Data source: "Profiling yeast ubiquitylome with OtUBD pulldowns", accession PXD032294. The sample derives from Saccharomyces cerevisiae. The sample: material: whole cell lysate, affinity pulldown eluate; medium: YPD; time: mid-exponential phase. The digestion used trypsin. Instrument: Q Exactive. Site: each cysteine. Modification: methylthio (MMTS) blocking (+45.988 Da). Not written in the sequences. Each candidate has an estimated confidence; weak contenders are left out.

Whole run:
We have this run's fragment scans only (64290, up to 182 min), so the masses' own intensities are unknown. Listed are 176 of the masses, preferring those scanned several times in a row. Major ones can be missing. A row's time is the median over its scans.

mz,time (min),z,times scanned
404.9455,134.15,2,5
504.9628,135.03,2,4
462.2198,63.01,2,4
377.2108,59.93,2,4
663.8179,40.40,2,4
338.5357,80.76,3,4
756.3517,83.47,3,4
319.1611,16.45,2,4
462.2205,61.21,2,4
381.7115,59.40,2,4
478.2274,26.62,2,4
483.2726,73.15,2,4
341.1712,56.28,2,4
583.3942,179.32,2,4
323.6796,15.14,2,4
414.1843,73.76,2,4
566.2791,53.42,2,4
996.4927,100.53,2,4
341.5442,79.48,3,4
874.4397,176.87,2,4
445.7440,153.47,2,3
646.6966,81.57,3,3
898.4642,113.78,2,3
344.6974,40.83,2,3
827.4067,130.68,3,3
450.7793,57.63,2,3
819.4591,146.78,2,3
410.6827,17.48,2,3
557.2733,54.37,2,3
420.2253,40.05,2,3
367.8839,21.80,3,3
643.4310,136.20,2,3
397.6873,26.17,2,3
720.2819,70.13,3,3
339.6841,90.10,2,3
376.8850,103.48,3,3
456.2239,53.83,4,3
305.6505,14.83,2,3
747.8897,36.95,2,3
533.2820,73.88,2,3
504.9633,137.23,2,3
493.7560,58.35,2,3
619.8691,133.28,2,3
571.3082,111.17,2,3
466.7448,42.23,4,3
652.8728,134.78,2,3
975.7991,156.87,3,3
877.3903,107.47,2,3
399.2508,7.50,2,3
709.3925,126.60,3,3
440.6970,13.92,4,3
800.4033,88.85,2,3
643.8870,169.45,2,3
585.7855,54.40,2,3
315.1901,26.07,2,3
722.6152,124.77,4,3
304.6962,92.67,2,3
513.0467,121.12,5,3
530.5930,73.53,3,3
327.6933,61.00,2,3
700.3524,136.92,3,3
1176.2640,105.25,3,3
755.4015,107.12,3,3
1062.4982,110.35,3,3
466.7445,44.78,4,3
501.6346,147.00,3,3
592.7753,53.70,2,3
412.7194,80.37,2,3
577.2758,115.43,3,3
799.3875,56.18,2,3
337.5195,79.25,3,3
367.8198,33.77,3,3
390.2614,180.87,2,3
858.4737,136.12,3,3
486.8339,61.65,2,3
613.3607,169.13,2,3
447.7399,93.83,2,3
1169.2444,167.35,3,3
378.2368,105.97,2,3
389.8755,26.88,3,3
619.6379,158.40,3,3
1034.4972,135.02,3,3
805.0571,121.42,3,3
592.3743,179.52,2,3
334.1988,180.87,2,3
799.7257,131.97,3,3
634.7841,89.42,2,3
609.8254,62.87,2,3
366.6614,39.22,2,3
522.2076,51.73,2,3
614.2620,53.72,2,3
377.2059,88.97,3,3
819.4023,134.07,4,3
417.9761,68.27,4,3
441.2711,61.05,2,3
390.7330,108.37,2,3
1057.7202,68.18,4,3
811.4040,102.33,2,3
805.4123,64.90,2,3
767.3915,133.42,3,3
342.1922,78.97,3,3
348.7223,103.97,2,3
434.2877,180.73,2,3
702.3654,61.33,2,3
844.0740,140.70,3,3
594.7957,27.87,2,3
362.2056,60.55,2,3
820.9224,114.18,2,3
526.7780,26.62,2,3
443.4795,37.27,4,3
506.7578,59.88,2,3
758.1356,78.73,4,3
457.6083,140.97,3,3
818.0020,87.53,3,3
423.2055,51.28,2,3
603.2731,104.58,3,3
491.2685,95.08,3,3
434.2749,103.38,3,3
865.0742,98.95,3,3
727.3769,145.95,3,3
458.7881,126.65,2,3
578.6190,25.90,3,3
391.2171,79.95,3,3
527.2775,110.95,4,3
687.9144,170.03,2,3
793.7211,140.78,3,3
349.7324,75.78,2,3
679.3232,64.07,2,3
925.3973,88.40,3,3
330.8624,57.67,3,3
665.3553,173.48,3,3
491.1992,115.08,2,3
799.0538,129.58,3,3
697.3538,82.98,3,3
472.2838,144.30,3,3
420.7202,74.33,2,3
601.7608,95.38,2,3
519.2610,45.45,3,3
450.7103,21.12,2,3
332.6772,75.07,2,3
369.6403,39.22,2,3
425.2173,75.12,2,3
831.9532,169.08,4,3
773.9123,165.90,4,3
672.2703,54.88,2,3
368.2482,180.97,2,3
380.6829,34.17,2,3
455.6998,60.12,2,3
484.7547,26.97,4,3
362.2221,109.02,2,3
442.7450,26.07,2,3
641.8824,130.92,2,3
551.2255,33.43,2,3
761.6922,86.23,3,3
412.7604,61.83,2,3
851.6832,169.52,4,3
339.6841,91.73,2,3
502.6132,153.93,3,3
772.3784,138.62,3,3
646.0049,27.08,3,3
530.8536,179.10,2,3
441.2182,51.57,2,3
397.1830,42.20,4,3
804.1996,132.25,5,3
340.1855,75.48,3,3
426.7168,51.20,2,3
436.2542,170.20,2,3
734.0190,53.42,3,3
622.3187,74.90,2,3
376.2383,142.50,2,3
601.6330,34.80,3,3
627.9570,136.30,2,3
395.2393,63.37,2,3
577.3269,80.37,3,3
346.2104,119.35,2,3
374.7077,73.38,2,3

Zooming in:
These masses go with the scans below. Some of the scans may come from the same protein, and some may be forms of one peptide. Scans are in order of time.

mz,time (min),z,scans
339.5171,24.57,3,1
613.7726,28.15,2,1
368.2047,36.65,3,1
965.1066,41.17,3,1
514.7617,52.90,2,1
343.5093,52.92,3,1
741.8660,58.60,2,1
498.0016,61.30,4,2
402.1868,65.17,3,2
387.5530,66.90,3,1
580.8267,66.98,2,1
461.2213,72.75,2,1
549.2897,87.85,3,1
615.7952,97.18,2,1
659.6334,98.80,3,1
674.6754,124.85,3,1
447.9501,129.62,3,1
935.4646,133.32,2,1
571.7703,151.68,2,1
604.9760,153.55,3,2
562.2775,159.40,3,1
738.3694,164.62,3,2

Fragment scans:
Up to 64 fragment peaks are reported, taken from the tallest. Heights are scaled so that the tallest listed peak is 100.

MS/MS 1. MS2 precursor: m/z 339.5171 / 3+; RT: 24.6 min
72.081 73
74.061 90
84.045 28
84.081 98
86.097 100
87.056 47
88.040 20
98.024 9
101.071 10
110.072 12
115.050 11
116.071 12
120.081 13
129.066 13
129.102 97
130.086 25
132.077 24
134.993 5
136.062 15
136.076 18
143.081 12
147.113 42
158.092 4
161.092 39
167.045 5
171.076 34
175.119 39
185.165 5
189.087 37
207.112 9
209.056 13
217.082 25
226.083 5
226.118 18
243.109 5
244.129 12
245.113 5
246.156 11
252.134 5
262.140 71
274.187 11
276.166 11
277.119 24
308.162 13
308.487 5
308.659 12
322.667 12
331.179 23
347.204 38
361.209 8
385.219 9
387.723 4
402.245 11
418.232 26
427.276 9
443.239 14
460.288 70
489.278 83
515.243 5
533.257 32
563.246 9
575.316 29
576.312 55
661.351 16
Identified fragments:
y1	147.113
y1++	74.061
y2	262.140
y3	361.209
y4	418.232
y5	533.257
y6	661.351
y6++	331.179
y7++	387.723
b2	243.109
y1-H2O	129.102
y1-NH3	130.086
y2-H2O	244.129
y2-NH3	245.113
y5-H2O	515.243
y6-NH3++	322.667
y8-NH3++	443.239
b2-NH3	226.083
a1	87.056
imm(V)	72.081
imm(Q-NH3)	84.045
imm(K-NH3)	84.081
imm(L/I)	86.097
imm(D)	88.040
imm(Q)	101.071
Candidates:
1. NQIKDGVDK (confident, 99%)
From: Vitamin H transporter (VHT1, P53241)

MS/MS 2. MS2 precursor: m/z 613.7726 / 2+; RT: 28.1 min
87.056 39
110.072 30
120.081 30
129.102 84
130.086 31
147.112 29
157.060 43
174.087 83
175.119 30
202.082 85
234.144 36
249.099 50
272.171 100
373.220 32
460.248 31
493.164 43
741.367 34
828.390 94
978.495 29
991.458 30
Identified fragments: none made
Candidates: no confident match

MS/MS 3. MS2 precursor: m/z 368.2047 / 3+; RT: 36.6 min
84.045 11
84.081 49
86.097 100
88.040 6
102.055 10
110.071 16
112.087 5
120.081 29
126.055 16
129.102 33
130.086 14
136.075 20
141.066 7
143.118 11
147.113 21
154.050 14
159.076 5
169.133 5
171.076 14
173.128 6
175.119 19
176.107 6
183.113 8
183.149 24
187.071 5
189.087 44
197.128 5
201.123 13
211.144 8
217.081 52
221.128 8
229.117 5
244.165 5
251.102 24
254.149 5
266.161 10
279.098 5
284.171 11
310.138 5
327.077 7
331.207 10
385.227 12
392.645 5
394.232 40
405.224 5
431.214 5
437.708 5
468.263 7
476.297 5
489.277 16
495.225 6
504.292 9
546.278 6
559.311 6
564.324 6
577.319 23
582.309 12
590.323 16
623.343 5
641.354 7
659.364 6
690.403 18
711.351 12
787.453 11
Identified fragments:
y1	147.113
y2	284.171
y5	577.319
y6	690.403
y7	787.453
y7++	394.232
b2	217.081
y1-H2O	129.102
y1-NH3	130.086
y2-H2O	266.161
a2	189.087
int. PLGH	405.224
int. GHVH	431.214
int. PLGHV	504.292
int. PLGHVH	641.354
imm(E-H2O)	84.045
imm(K-NH3)	84.081
imm(L/I)	86.097
imm(E)	102.055
imm(H)	110.071
Candidates:
1. SEVPLGHVHK (confident, 99%)
From: Y' element ATP-dependent helicase protein 1 copy 6 (YRF1-6, P53819) (or a close relative)

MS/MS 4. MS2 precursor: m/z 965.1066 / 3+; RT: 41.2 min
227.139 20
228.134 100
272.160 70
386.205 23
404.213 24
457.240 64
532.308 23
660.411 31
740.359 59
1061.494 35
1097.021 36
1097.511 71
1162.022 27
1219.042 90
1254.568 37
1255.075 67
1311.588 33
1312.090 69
Identified fragments: none made
Candidates: no confident match

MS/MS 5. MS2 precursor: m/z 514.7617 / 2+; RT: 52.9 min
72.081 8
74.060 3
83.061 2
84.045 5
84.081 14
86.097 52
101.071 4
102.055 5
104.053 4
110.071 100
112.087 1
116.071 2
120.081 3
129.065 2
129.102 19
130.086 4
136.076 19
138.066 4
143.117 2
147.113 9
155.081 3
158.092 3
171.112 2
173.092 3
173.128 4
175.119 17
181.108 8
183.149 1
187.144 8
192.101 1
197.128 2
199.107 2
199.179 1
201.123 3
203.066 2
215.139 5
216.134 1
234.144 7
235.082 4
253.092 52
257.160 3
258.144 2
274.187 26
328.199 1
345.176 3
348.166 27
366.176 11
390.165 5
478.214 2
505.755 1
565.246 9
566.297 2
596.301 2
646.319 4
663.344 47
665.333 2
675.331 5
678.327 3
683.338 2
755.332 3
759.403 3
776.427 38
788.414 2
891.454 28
Identified fragments:
y1	175.119
y2	274.187
y4	566.297
y5	663.344
y6	776.427
y7	891.454
b2	253.092
b3	366.176
b6	755.332
y1-NH3	158.092
y2-NH3	257.160
y5-NH3	646.319
y6-NH3	759.403
b2-H2O	235.082
b3-H2O	348.166
precursor-H2O++	505.755
int. PYE	390.165
imm(V)	72.081
imm(E-H2O)	84.045
imm(L/I)	86.097
imm(E)	102.055
imm(H)	110.071
imm(R-NH3)	112.087
imm(Y)	136.076
Candidates:
1. HDLPYEVR (confident, 99%)
From: Vitamin H transporter (VHT1, P53241)

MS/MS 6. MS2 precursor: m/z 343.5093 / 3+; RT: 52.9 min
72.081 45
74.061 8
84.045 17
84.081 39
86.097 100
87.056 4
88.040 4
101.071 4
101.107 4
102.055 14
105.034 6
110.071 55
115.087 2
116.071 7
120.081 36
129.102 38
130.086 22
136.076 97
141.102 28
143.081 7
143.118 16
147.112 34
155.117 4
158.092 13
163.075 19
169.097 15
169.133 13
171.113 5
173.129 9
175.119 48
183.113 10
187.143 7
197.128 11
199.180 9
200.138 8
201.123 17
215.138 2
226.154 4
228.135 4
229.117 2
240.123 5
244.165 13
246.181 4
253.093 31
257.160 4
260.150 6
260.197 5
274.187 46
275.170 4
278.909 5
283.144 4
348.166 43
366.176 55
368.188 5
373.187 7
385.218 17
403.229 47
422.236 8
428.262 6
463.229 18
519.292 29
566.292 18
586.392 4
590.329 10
The same neutral mass as scan 5, in a different charge state and at about the same time. The peaks in common include that scan's b2, b3, y1, y2 and y4.
Identified fragments:
y1	175.119
y2	274.187
y3	403.229
y4	566.292
b2	253.093
b3	366.176
b4	463.229
y1-NH3	158.092
y2-NH3	257.160
y3-H2O	385.218
b3-H2O	348.166
int. DL-CO	201.123
int. DL	229.117
imm(V)	72.081
imm(E-H2O)	84.045
imm(L/I)	86.097
imm(D)	88.040
imm(E)	102.055
imm(H)	110.071
imm(Y)	136.076
Candidates:
1. HDLPYEVR (confident, 99%)
From: Vitamin H transporter (VHT1, P53241)

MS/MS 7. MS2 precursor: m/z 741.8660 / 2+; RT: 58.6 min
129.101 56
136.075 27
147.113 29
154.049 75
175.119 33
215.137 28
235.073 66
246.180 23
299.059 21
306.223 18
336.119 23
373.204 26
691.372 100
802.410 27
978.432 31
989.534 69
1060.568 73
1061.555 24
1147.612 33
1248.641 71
Identified fragments:
y1	147.113
y2	246.180
y6	691.372
y9	989.534
y10	1060.568
y11	1147.612
y12	1248.641
b2	235.073
b3	336.119
y1-H2O	129.101
y7-NH3	802.410
imm(Y)	136.075
Candidates:
1. SM(ox)TSAGLQGPQYVK (confident, 99%)
From: Y' element ATP-dependent helicase protein 1 copy 6 (YRF1-6, P53819) (or a close relative)

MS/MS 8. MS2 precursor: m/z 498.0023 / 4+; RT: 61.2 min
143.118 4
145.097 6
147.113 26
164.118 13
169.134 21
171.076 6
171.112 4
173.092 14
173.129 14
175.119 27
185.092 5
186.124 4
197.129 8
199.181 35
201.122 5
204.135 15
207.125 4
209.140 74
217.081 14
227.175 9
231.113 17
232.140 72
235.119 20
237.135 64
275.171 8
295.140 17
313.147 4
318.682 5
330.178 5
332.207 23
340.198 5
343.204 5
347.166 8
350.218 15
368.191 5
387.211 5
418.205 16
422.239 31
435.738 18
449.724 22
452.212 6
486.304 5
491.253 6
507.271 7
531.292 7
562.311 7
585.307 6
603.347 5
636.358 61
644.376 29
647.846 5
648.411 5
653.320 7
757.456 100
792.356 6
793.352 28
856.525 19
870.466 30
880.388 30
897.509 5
Identified fragments:
y1	175.119
y5	636.358
y5++	318.682
y6++	387.211
y7	870.466
y7++	435.738
y10++	585.307
b2	217.081
y8-H2O++	491.253
Candidates:
1. TDVTAETTAVEPHPHNLR at M+1 (fairly confident, 90%)
From: Vitamin H transporter (VHT1, P53241)

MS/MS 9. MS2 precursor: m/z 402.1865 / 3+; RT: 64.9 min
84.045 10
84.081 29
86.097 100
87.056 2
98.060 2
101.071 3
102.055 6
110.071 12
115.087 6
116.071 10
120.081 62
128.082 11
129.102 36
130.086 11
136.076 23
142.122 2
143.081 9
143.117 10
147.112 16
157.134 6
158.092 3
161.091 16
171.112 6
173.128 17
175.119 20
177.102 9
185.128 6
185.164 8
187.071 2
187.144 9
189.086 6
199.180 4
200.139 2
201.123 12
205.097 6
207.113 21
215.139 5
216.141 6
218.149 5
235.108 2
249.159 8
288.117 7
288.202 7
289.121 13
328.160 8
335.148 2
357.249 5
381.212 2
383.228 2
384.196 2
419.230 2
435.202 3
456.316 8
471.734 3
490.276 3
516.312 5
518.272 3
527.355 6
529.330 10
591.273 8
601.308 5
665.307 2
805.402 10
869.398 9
Identified fragments:
y1	147.112
y2	218.149
y3	381.212
y4	518.272
y5	665.307
y7	869.398
y7++	435.202
b2	189.086
y1-H2O	129.102
y1-NH3	130.086
y2-H2O	200.139
y2-NH3	201.123
y5-CH4SO	601.308
y7-CH4SO	805.402
a2	161.091
imm(K-NH3)	84.081
imm(H)	110.071
imm(F)	120.081
imm(Y)	136.076
Candidates:
1. TSFGFM(ox)HYAK (confident, 99%)
From: Sphingolipid C4-hydroxylase SUR2 (SUR2, P38992)

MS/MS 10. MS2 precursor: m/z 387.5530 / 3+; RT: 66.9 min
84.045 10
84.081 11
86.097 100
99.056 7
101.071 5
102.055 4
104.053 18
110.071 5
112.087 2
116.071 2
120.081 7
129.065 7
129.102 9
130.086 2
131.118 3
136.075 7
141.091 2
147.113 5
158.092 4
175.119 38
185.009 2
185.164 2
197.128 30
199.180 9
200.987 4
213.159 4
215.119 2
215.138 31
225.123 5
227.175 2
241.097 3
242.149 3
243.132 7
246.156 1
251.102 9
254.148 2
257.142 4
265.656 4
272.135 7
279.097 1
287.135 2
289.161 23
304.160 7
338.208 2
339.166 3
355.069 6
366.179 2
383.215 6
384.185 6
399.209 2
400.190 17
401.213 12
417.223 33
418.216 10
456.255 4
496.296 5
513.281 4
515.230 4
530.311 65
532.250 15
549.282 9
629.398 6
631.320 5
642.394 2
Identified fragments:
y1	175.119
y2	304.160
y5	629.398
b4	401.213
b5	532.250
b6	631.320
y1-NH3	158.092
y2-NH3	287.135
b4-NH3	384.185
b5-NH3	515.230
imm(E-H2O)	84.045
imm(K-NH3)	84.081
imm(L/I)	86.097
imm(Q)	101.071
imm(E)	102.055
imm(M)	104.053
imm(R-NH3)	112.087
Candidates:
1. KGSQMVLLER (confident, 98%)
From: Y' element ATP-dependent helicase protein 1 copy 6 (YRF1-6, P53819) (or a close relative)

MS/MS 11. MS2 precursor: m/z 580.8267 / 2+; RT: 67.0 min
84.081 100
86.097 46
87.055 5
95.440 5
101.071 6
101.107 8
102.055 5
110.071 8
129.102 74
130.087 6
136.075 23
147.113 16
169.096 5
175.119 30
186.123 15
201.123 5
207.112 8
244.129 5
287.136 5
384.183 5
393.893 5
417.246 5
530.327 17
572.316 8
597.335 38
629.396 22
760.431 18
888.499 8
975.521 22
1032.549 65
Identified fragments:
y1	175.119
y3	417.246
y4	530.327
y5	629.396
y6	760.431
y7	888.499
y8	975.521
y9	1032.549
b2	186.123
y2-NH3	287.136
b2-NH3	169.096
b4-NH3	384.183
a1	101.107
precursor-NH3++	572.316
imm(K-NH3)	84.081
imm(L/I)	86.097
imm(Q)	101.071
imm(E)	102.055
Candidates:
1. KGSQMVLLER (confident, 99%)
From: Y' element ATP-dependent helicase protein 1 copy 6 (YRF1-6, P53819) (or a close relative)

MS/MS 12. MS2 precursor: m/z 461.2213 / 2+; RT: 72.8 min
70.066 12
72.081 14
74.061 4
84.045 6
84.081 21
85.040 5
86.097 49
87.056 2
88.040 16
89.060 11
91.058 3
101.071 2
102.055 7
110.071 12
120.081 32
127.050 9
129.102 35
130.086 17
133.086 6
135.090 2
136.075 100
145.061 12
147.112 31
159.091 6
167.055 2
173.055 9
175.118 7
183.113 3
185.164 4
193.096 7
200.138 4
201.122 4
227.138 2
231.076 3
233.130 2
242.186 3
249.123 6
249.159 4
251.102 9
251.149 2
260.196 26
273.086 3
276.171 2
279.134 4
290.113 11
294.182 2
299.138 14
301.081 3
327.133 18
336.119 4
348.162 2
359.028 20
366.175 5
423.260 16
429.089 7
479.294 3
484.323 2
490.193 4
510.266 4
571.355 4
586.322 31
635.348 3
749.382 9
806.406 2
Identified fragments:
y1	147.112
y2	260.196
y3	423.260
y4	586.322
y5	749.382
y6	806.406
b2	173.055
b3	336.119
y1-H2O	129.102
y1-NH3	130.086
y2-H2O	242.186
a1	88.040
a2	145.061
int. YY-CO	299.138
int. YY	327.133
int. YYY	490.193
imm(K-NH3)	84.081
imm(L/I)	86.097
imm(Y)	136.075
Candidates:
1. DGYYYLK (confident, 99%)
From: Vitamin H transporter (VHT1, P53241)

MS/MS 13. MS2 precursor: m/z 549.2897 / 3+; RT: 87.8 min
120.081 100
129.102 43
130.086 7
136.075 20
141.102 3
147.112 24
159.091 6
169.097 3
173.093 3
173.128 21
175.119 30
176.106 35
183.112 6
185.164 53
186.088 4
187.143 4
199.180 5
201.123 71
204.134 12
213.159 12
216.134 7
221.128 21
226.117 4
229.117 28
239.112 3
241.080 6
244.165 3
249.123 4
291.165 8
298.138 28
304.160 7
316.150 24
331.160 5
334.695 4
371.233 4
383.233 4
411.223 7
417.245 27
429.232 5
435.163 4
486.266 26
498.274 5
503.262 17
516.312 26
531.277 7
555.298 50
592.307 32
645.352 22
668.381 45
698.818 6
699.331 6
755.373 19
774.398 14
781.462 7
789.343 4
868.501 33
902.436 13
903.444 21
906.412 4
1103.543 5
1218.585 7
Identified fragments:
y1	175.119
y2	304.160
y3	417.245
y4	516.312
y5	645.352
y6	774.398
y7	903.444
y9	1103.543
y10	1218.585
b2	213.159
a2	185.164
int. DTV-H2O	298.138
int. DTV	316.150
int. SKD	331.160
Candidates:
1. LVSKDTVEEEVLER (fairly confident, 90%)
From: Chromo domain-containing protein 1 (CHD1, P32657)
Probably mixed in: FTAGQTHFYPGFSGK, 3+, precursor 548.93. Ions: y1 147.112, y2 204.134, b2 249.123, y3 291.165, y6 592.307, y7 755.373, y8 902.436

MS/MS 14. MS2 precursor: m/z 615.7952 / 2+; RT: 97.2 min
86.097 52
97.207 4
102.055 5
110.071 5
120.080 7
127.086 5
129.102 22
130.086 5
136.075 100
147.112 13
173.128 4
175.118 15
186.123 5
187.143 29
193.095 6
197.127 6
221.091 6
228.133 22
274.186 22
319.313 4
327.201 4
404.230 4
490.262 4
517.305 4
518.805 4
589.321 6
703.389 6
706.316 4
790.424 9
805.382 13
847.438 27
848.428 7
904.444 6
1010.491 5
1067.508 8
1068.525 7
Identified fragments:
y1	175.118
y4	517.305
y5	703.389
y6	790.424
y7	847.438
y8	1010.491
y9	1067.508
b2	221.091
a2	193.095
imm(L/I)	86.097
imm(Y)	136.075
Candidates:
1. YGYGSWTQIR (fairly confident, 90%)
From: Chromo domain-containing protein 1 (CHD1, P32657)

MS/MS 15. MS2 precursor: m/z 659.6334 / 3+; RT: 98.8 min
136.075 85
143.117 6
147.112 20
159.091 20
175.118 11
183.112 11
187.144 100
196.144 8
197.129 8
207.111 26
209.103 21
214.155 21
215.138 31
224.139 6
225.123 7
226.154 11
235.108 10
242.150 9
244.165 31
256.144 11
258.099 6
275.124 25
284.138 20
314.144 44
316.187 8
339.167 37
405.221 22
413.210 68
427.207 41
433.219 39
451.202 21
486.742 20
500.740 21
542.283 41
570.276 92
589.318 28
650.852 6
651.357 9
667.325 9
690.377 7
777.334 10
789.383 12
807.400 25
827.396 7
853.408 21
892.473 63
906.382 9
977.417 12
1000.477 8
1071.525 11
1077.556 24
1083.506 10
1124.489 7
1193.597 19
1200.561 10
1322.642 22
Identified fragments:
y3	314.144
y4	451.202
y6	777.334
y7	906.382
y8	977.417
y9	1124.489
b4	433.219
b5	570.276
b6	667.325
b7	853.408
b7++	427.207
b8	1000.477
b8++	500.740
b9	1071.525
b10	1200.561
a4	405.221
a5	542.283
imm(Y)	136.075
imm(W)	159.091
Candidates:
1. (pyro)-QALHHPWFAEYYHHAS (confident, 99%)
From: Cyclin-dependent protein kinase PHO85 (PHO85, P17157)
Probably mixed in: TITLEVESSDTIDNVKSK, 3+, precursor 660.34. Ions: y1 147.112, b2 215.138, b3 316.187, y6 690.377, y11 1193.597, y12 1322.642

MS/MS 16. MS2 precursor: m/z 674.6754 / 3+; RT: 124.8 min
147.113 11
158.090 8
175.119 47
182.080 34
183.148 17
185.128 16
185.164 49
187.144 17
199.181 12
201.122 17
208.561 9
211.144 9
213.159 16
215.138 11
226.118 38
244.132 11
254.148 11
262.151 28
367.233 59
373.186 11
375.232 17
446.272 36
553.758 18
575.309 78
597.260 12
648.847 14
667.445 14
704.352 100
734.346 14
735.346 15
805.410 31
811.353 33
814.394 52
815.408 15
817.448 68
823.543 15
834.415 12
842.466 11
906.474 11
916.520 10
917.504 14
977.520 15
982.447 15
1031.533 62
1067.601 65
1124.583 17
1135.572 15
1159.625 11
Identified fragments:
y1	175.119
y2	262.151
y3	375.232
y4	446.272
y5	575.309
y6	704.352
y7	817.448
y8	916.520
y9	1031.533
y10	1159.625
y11++	648.847
y14++	814.394
b10++	553.758
y1-NH3	158.090
a3	254.148
int. AL	185.128
int. VI-CO	185.164
int. IS	201.122
int. VI	213.159
Candidates:
1. (pyro)-QGLISEDHKDVIEEALSR (confident, 99%)
From: U3 small nucleolar RNA-associated protein 7 (UTP7, P40055)

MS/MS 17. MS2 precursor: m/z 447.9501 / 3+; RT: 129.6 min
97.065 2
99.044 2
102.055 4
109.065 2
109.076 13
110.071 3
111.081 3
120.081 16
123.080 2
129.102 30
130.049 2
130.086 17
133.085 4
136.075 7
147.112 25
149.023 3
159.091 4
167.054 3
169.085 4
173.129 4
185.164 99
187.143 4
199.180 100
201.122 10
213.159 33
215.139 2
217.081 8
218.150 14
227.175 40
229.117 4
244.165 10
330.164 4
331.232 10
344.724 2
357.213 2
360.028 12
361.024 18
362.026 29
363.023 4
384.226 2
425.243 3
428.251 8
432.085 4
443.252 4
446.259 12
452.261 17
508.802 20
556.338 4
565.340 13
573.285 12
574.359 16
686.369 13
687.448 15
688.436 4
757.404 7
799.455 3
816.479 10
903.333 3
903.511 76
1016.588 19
Identified fragments:
y1	147.112
y2	218.150
y3	331.232
y4	446.259
y5	574.359
y6	687.448
y7	816.479
y8	903.511
y8++	452.261
y9	1016.588
y9++	508.802
y10++	565.340
b2	213.159
y1-H2O	129.102
y1-NH3	130.086
y2-NH3	201.122
y4-H2O	428.251
y5-H2O	556.338
y7-NH3	799.455
y8-H2O++	443.252
a2	185.164
int. LL-CO	199.180
int. SE	217.081
int. LL	227.175
int. DI	229.117
int. ISE	330.164
int. IKD	357.213
imm(E)	102.055
Candidates:
1. VLLISEIKDIAK (confident, 99%)
From: Nucleolar complex protein 4 (NOC4, Q06512)

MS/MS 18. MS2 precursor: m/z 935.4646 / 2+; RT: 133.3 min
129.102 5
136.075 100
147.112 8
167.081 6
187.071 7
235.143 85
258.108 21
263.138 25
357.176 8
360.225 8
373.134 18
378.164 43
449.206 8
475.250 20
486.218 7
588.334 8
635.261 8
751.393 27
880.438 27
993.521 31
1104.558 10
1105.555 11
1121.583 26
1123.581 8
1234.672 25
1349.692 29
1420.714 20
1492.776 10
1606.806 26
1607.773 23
Identified fragments: none made
Candidates: unknown

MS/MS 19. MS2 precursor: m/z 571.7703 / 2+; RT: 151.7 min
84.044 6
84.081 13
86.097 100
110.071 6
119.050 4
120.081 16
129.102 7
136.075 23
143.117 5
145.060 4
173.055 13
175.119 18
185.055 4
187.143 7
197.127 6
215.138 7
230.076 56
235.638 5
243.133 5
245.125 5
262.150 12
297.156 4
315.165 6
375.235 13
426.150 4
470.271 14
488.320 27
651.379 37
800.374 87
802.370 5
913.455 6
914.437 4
Identified fragments:
y1	175.119
y2	262.150
y3	375.235
y4	488.320
y5	651.379
y6	800.374
y7	913.455
b2	173.055
b3	230.076
y2-NH3	245.125
a2	145.060
int. LCY	426.150
imm(L/I)	86.097
imm(Y)	136.075
Candidates:
1. DGGLCYLLSR (confident, 99%)
From: Y' element ATP-dependent helicase protein 1 copy 6 (YRF1-6, P53819) (or a close relative)

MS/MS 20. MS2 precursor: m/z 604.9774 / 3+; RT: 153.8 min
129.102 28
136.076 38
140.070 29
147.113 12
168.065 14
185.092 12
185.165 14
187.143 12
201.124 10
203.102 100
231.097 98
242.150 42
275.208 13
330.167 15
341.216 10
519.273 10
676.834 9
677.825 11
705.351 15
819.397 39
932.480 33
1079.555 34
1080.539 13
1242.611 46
Identified fragments:
y1	147.113
y2	275.208
y4	519.273
y5	705.351
y6	819.397
y7	932.480
y8	1079.555
y9	1242.611
b2	231.097
b3	330.167
y1-H2O	129.102
y10-H2O++	676.834
a2	203.102
int. LQ	242.150
int. VLQ	341.216
imm(Y)	136.076
Candidates:
1. TEVLQYFLNWDEKK (confident, 99%)
From: Y' element ATP-dependent helicase protein 1 copy 6 (YRF1-6, P53819) (or a close relative)

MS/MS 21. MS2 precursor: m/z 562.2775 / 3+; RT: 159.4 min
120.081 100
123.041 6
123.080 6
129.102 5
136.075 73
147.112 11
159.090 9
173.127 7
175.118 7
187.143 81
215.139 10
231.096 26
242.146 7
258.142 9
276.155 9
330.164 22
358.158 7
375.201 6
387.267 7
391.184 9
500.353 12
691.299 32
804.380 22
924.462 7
Relative to scan 20, the neutral mass is about 128.10 Da lighter. The peaks in common include scan 20's b2, b3 and y1. Shifted by that mass: scan 20's y4 to 391.184 (y3 here), y6 to 691.299 (y5 here), y7 to 804.380 (y6 here).
Identified fragments:
y1	147.112
y2	276.155
y3	391.184
y5	691.299
y6	804.380
b2	231.096
b3	330.164
y1-H2O	129.102
y2-H2O	258.142
int. LQ	242.146
int. FLN	375.201
imm(F)	120.081
imm(Y)	136.075
imm(W)	159.090
Candidates:
1. TEVLQYFLNWDEK (confident, 99%)
From: Y' element ATP-dependent helicase protein 1 copy 6 (YRF1-6, P53819) (or a close relative)

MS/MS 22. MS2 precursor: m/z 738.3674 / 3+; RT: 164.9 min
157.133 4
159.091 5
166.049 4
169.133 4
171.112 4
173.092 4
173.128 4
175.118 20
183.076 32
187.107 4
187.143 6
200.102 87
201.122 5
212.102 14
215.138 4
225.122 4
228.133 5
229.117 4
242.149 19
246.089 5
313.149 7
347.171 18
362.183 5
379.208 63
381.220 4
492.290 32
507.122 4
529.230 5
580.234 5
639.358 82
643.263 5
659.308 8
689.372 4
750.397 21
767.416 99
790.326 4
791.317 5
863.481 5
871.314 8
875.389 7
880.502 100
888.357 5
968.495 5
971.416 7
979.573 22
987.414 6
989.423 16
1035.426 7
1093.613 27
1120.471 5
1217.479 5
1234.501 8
Identified fragments:
y1	175.118
y3	379.208
y4	492.290
y5	639.358
y6	767.416
y7	880.502
y8	979.573
y9	1093.613
b2	200.102
b3	347.171
b6	659.308
b8	875.389
b9	989.423
b10	1120.471
b11	1234.501
y3-NH3	362.183
y6-NH3	750.397
y7-NH3	863.481
b2-NH3	183.076
b9-H2O	971.416
b11-NH3	1217.479
int. LG	171.112
int. PN	212.102
int. LQ	242.149
int. NM	246.089
int. PNT	313.149
int. PNTSEN	643.263
Candidates:
1. AQFPNTSENMNVLQFLGFR (confident, 99%)
From: Y' element ATP-dependent helicase protein 1 copy 6 (YRF1-6, P53819) (or a close relative)

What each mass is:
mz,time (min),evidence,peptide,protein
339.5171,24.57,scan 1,NQIKDGVDK,VHT1
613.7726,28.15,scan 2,unlabelled,-
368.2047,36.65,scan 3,SEVPLGHVHK,YRF1-6 (or a close relative)
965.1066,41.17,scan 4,unlabelled,-
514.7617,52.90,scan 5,HDLPYEVR,VHT1
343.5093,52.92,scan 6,HDLPYEVR,VHT1
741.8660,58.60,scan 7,SM(ox)TSAGLQGPQYVK,YRF1-6 (or a close relative)
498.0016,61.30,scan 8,TDVTAETTAVEPHPHNLR at M+1,VHT1
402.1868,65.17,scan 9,TSFGFM(ox)HYAK,SUR2
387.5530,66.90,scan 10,KGSQMVLLER,YRF1-6 (or a close relative)
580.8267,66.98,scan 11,KGSQMVLLER,YRF1-6 (or a close relative)
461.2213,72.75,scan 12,DGYYYLK,VHT1
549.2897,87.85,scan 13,LVSKDTVEEEVLER,CHD1
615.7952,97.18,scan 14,YGYGSWTQIR,CHD1
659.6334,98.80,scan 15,(pyro)-QALHHPWFAEYYHHAS,PHO85
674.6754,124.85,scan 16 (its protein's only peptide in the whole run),(pyro)-QGLISEDHKDVIEEALSR,UTP7 (rests on one peptide)
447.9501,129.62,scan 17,VLLISEIKDIAK,NOC4
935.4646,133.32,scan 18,unlabelled,-
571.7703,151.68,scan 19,DGGLCYLLSR,YRF1-6 (or a close relative)
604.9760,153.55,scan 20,TEVLQYFLNWDEKK,YRF1-6 (or a close relative)
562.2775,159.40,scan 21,TEVLQYFLNWDEK,YRF1-6 (or a close relative)
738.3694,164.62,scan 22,AQFPNTSENMNVLQFLGFR,YRF1-6 (or a close relative)

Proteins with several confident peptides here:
- Scans 1, 5, 6, 8 and 12: 4 peptides of Vitamin H transporter (VHT1, P53241). These scans cover residues 50-75, 339-347 and 584-590 of its 593 residues.
- Scans 3, 7, 10, 11, 19, 20, 21 and 22: 7 peptides of Y' element ATP-dependent helicase protein 1 copy 6 (YRF1-6, P53819). These scans cover residues 1072-1081, 1199-1208, 1491-1500, 1505-1523, 1678-1691 and 1719-1732 of its 1859 residues. Each could also come from a close relative.
- Scans 13 and 14: 2 peptides of Chromo domain-containing protein 1 (CHD1, P32657). These scans cover residues 819-832 and 1190-1199 of its 1468 residues.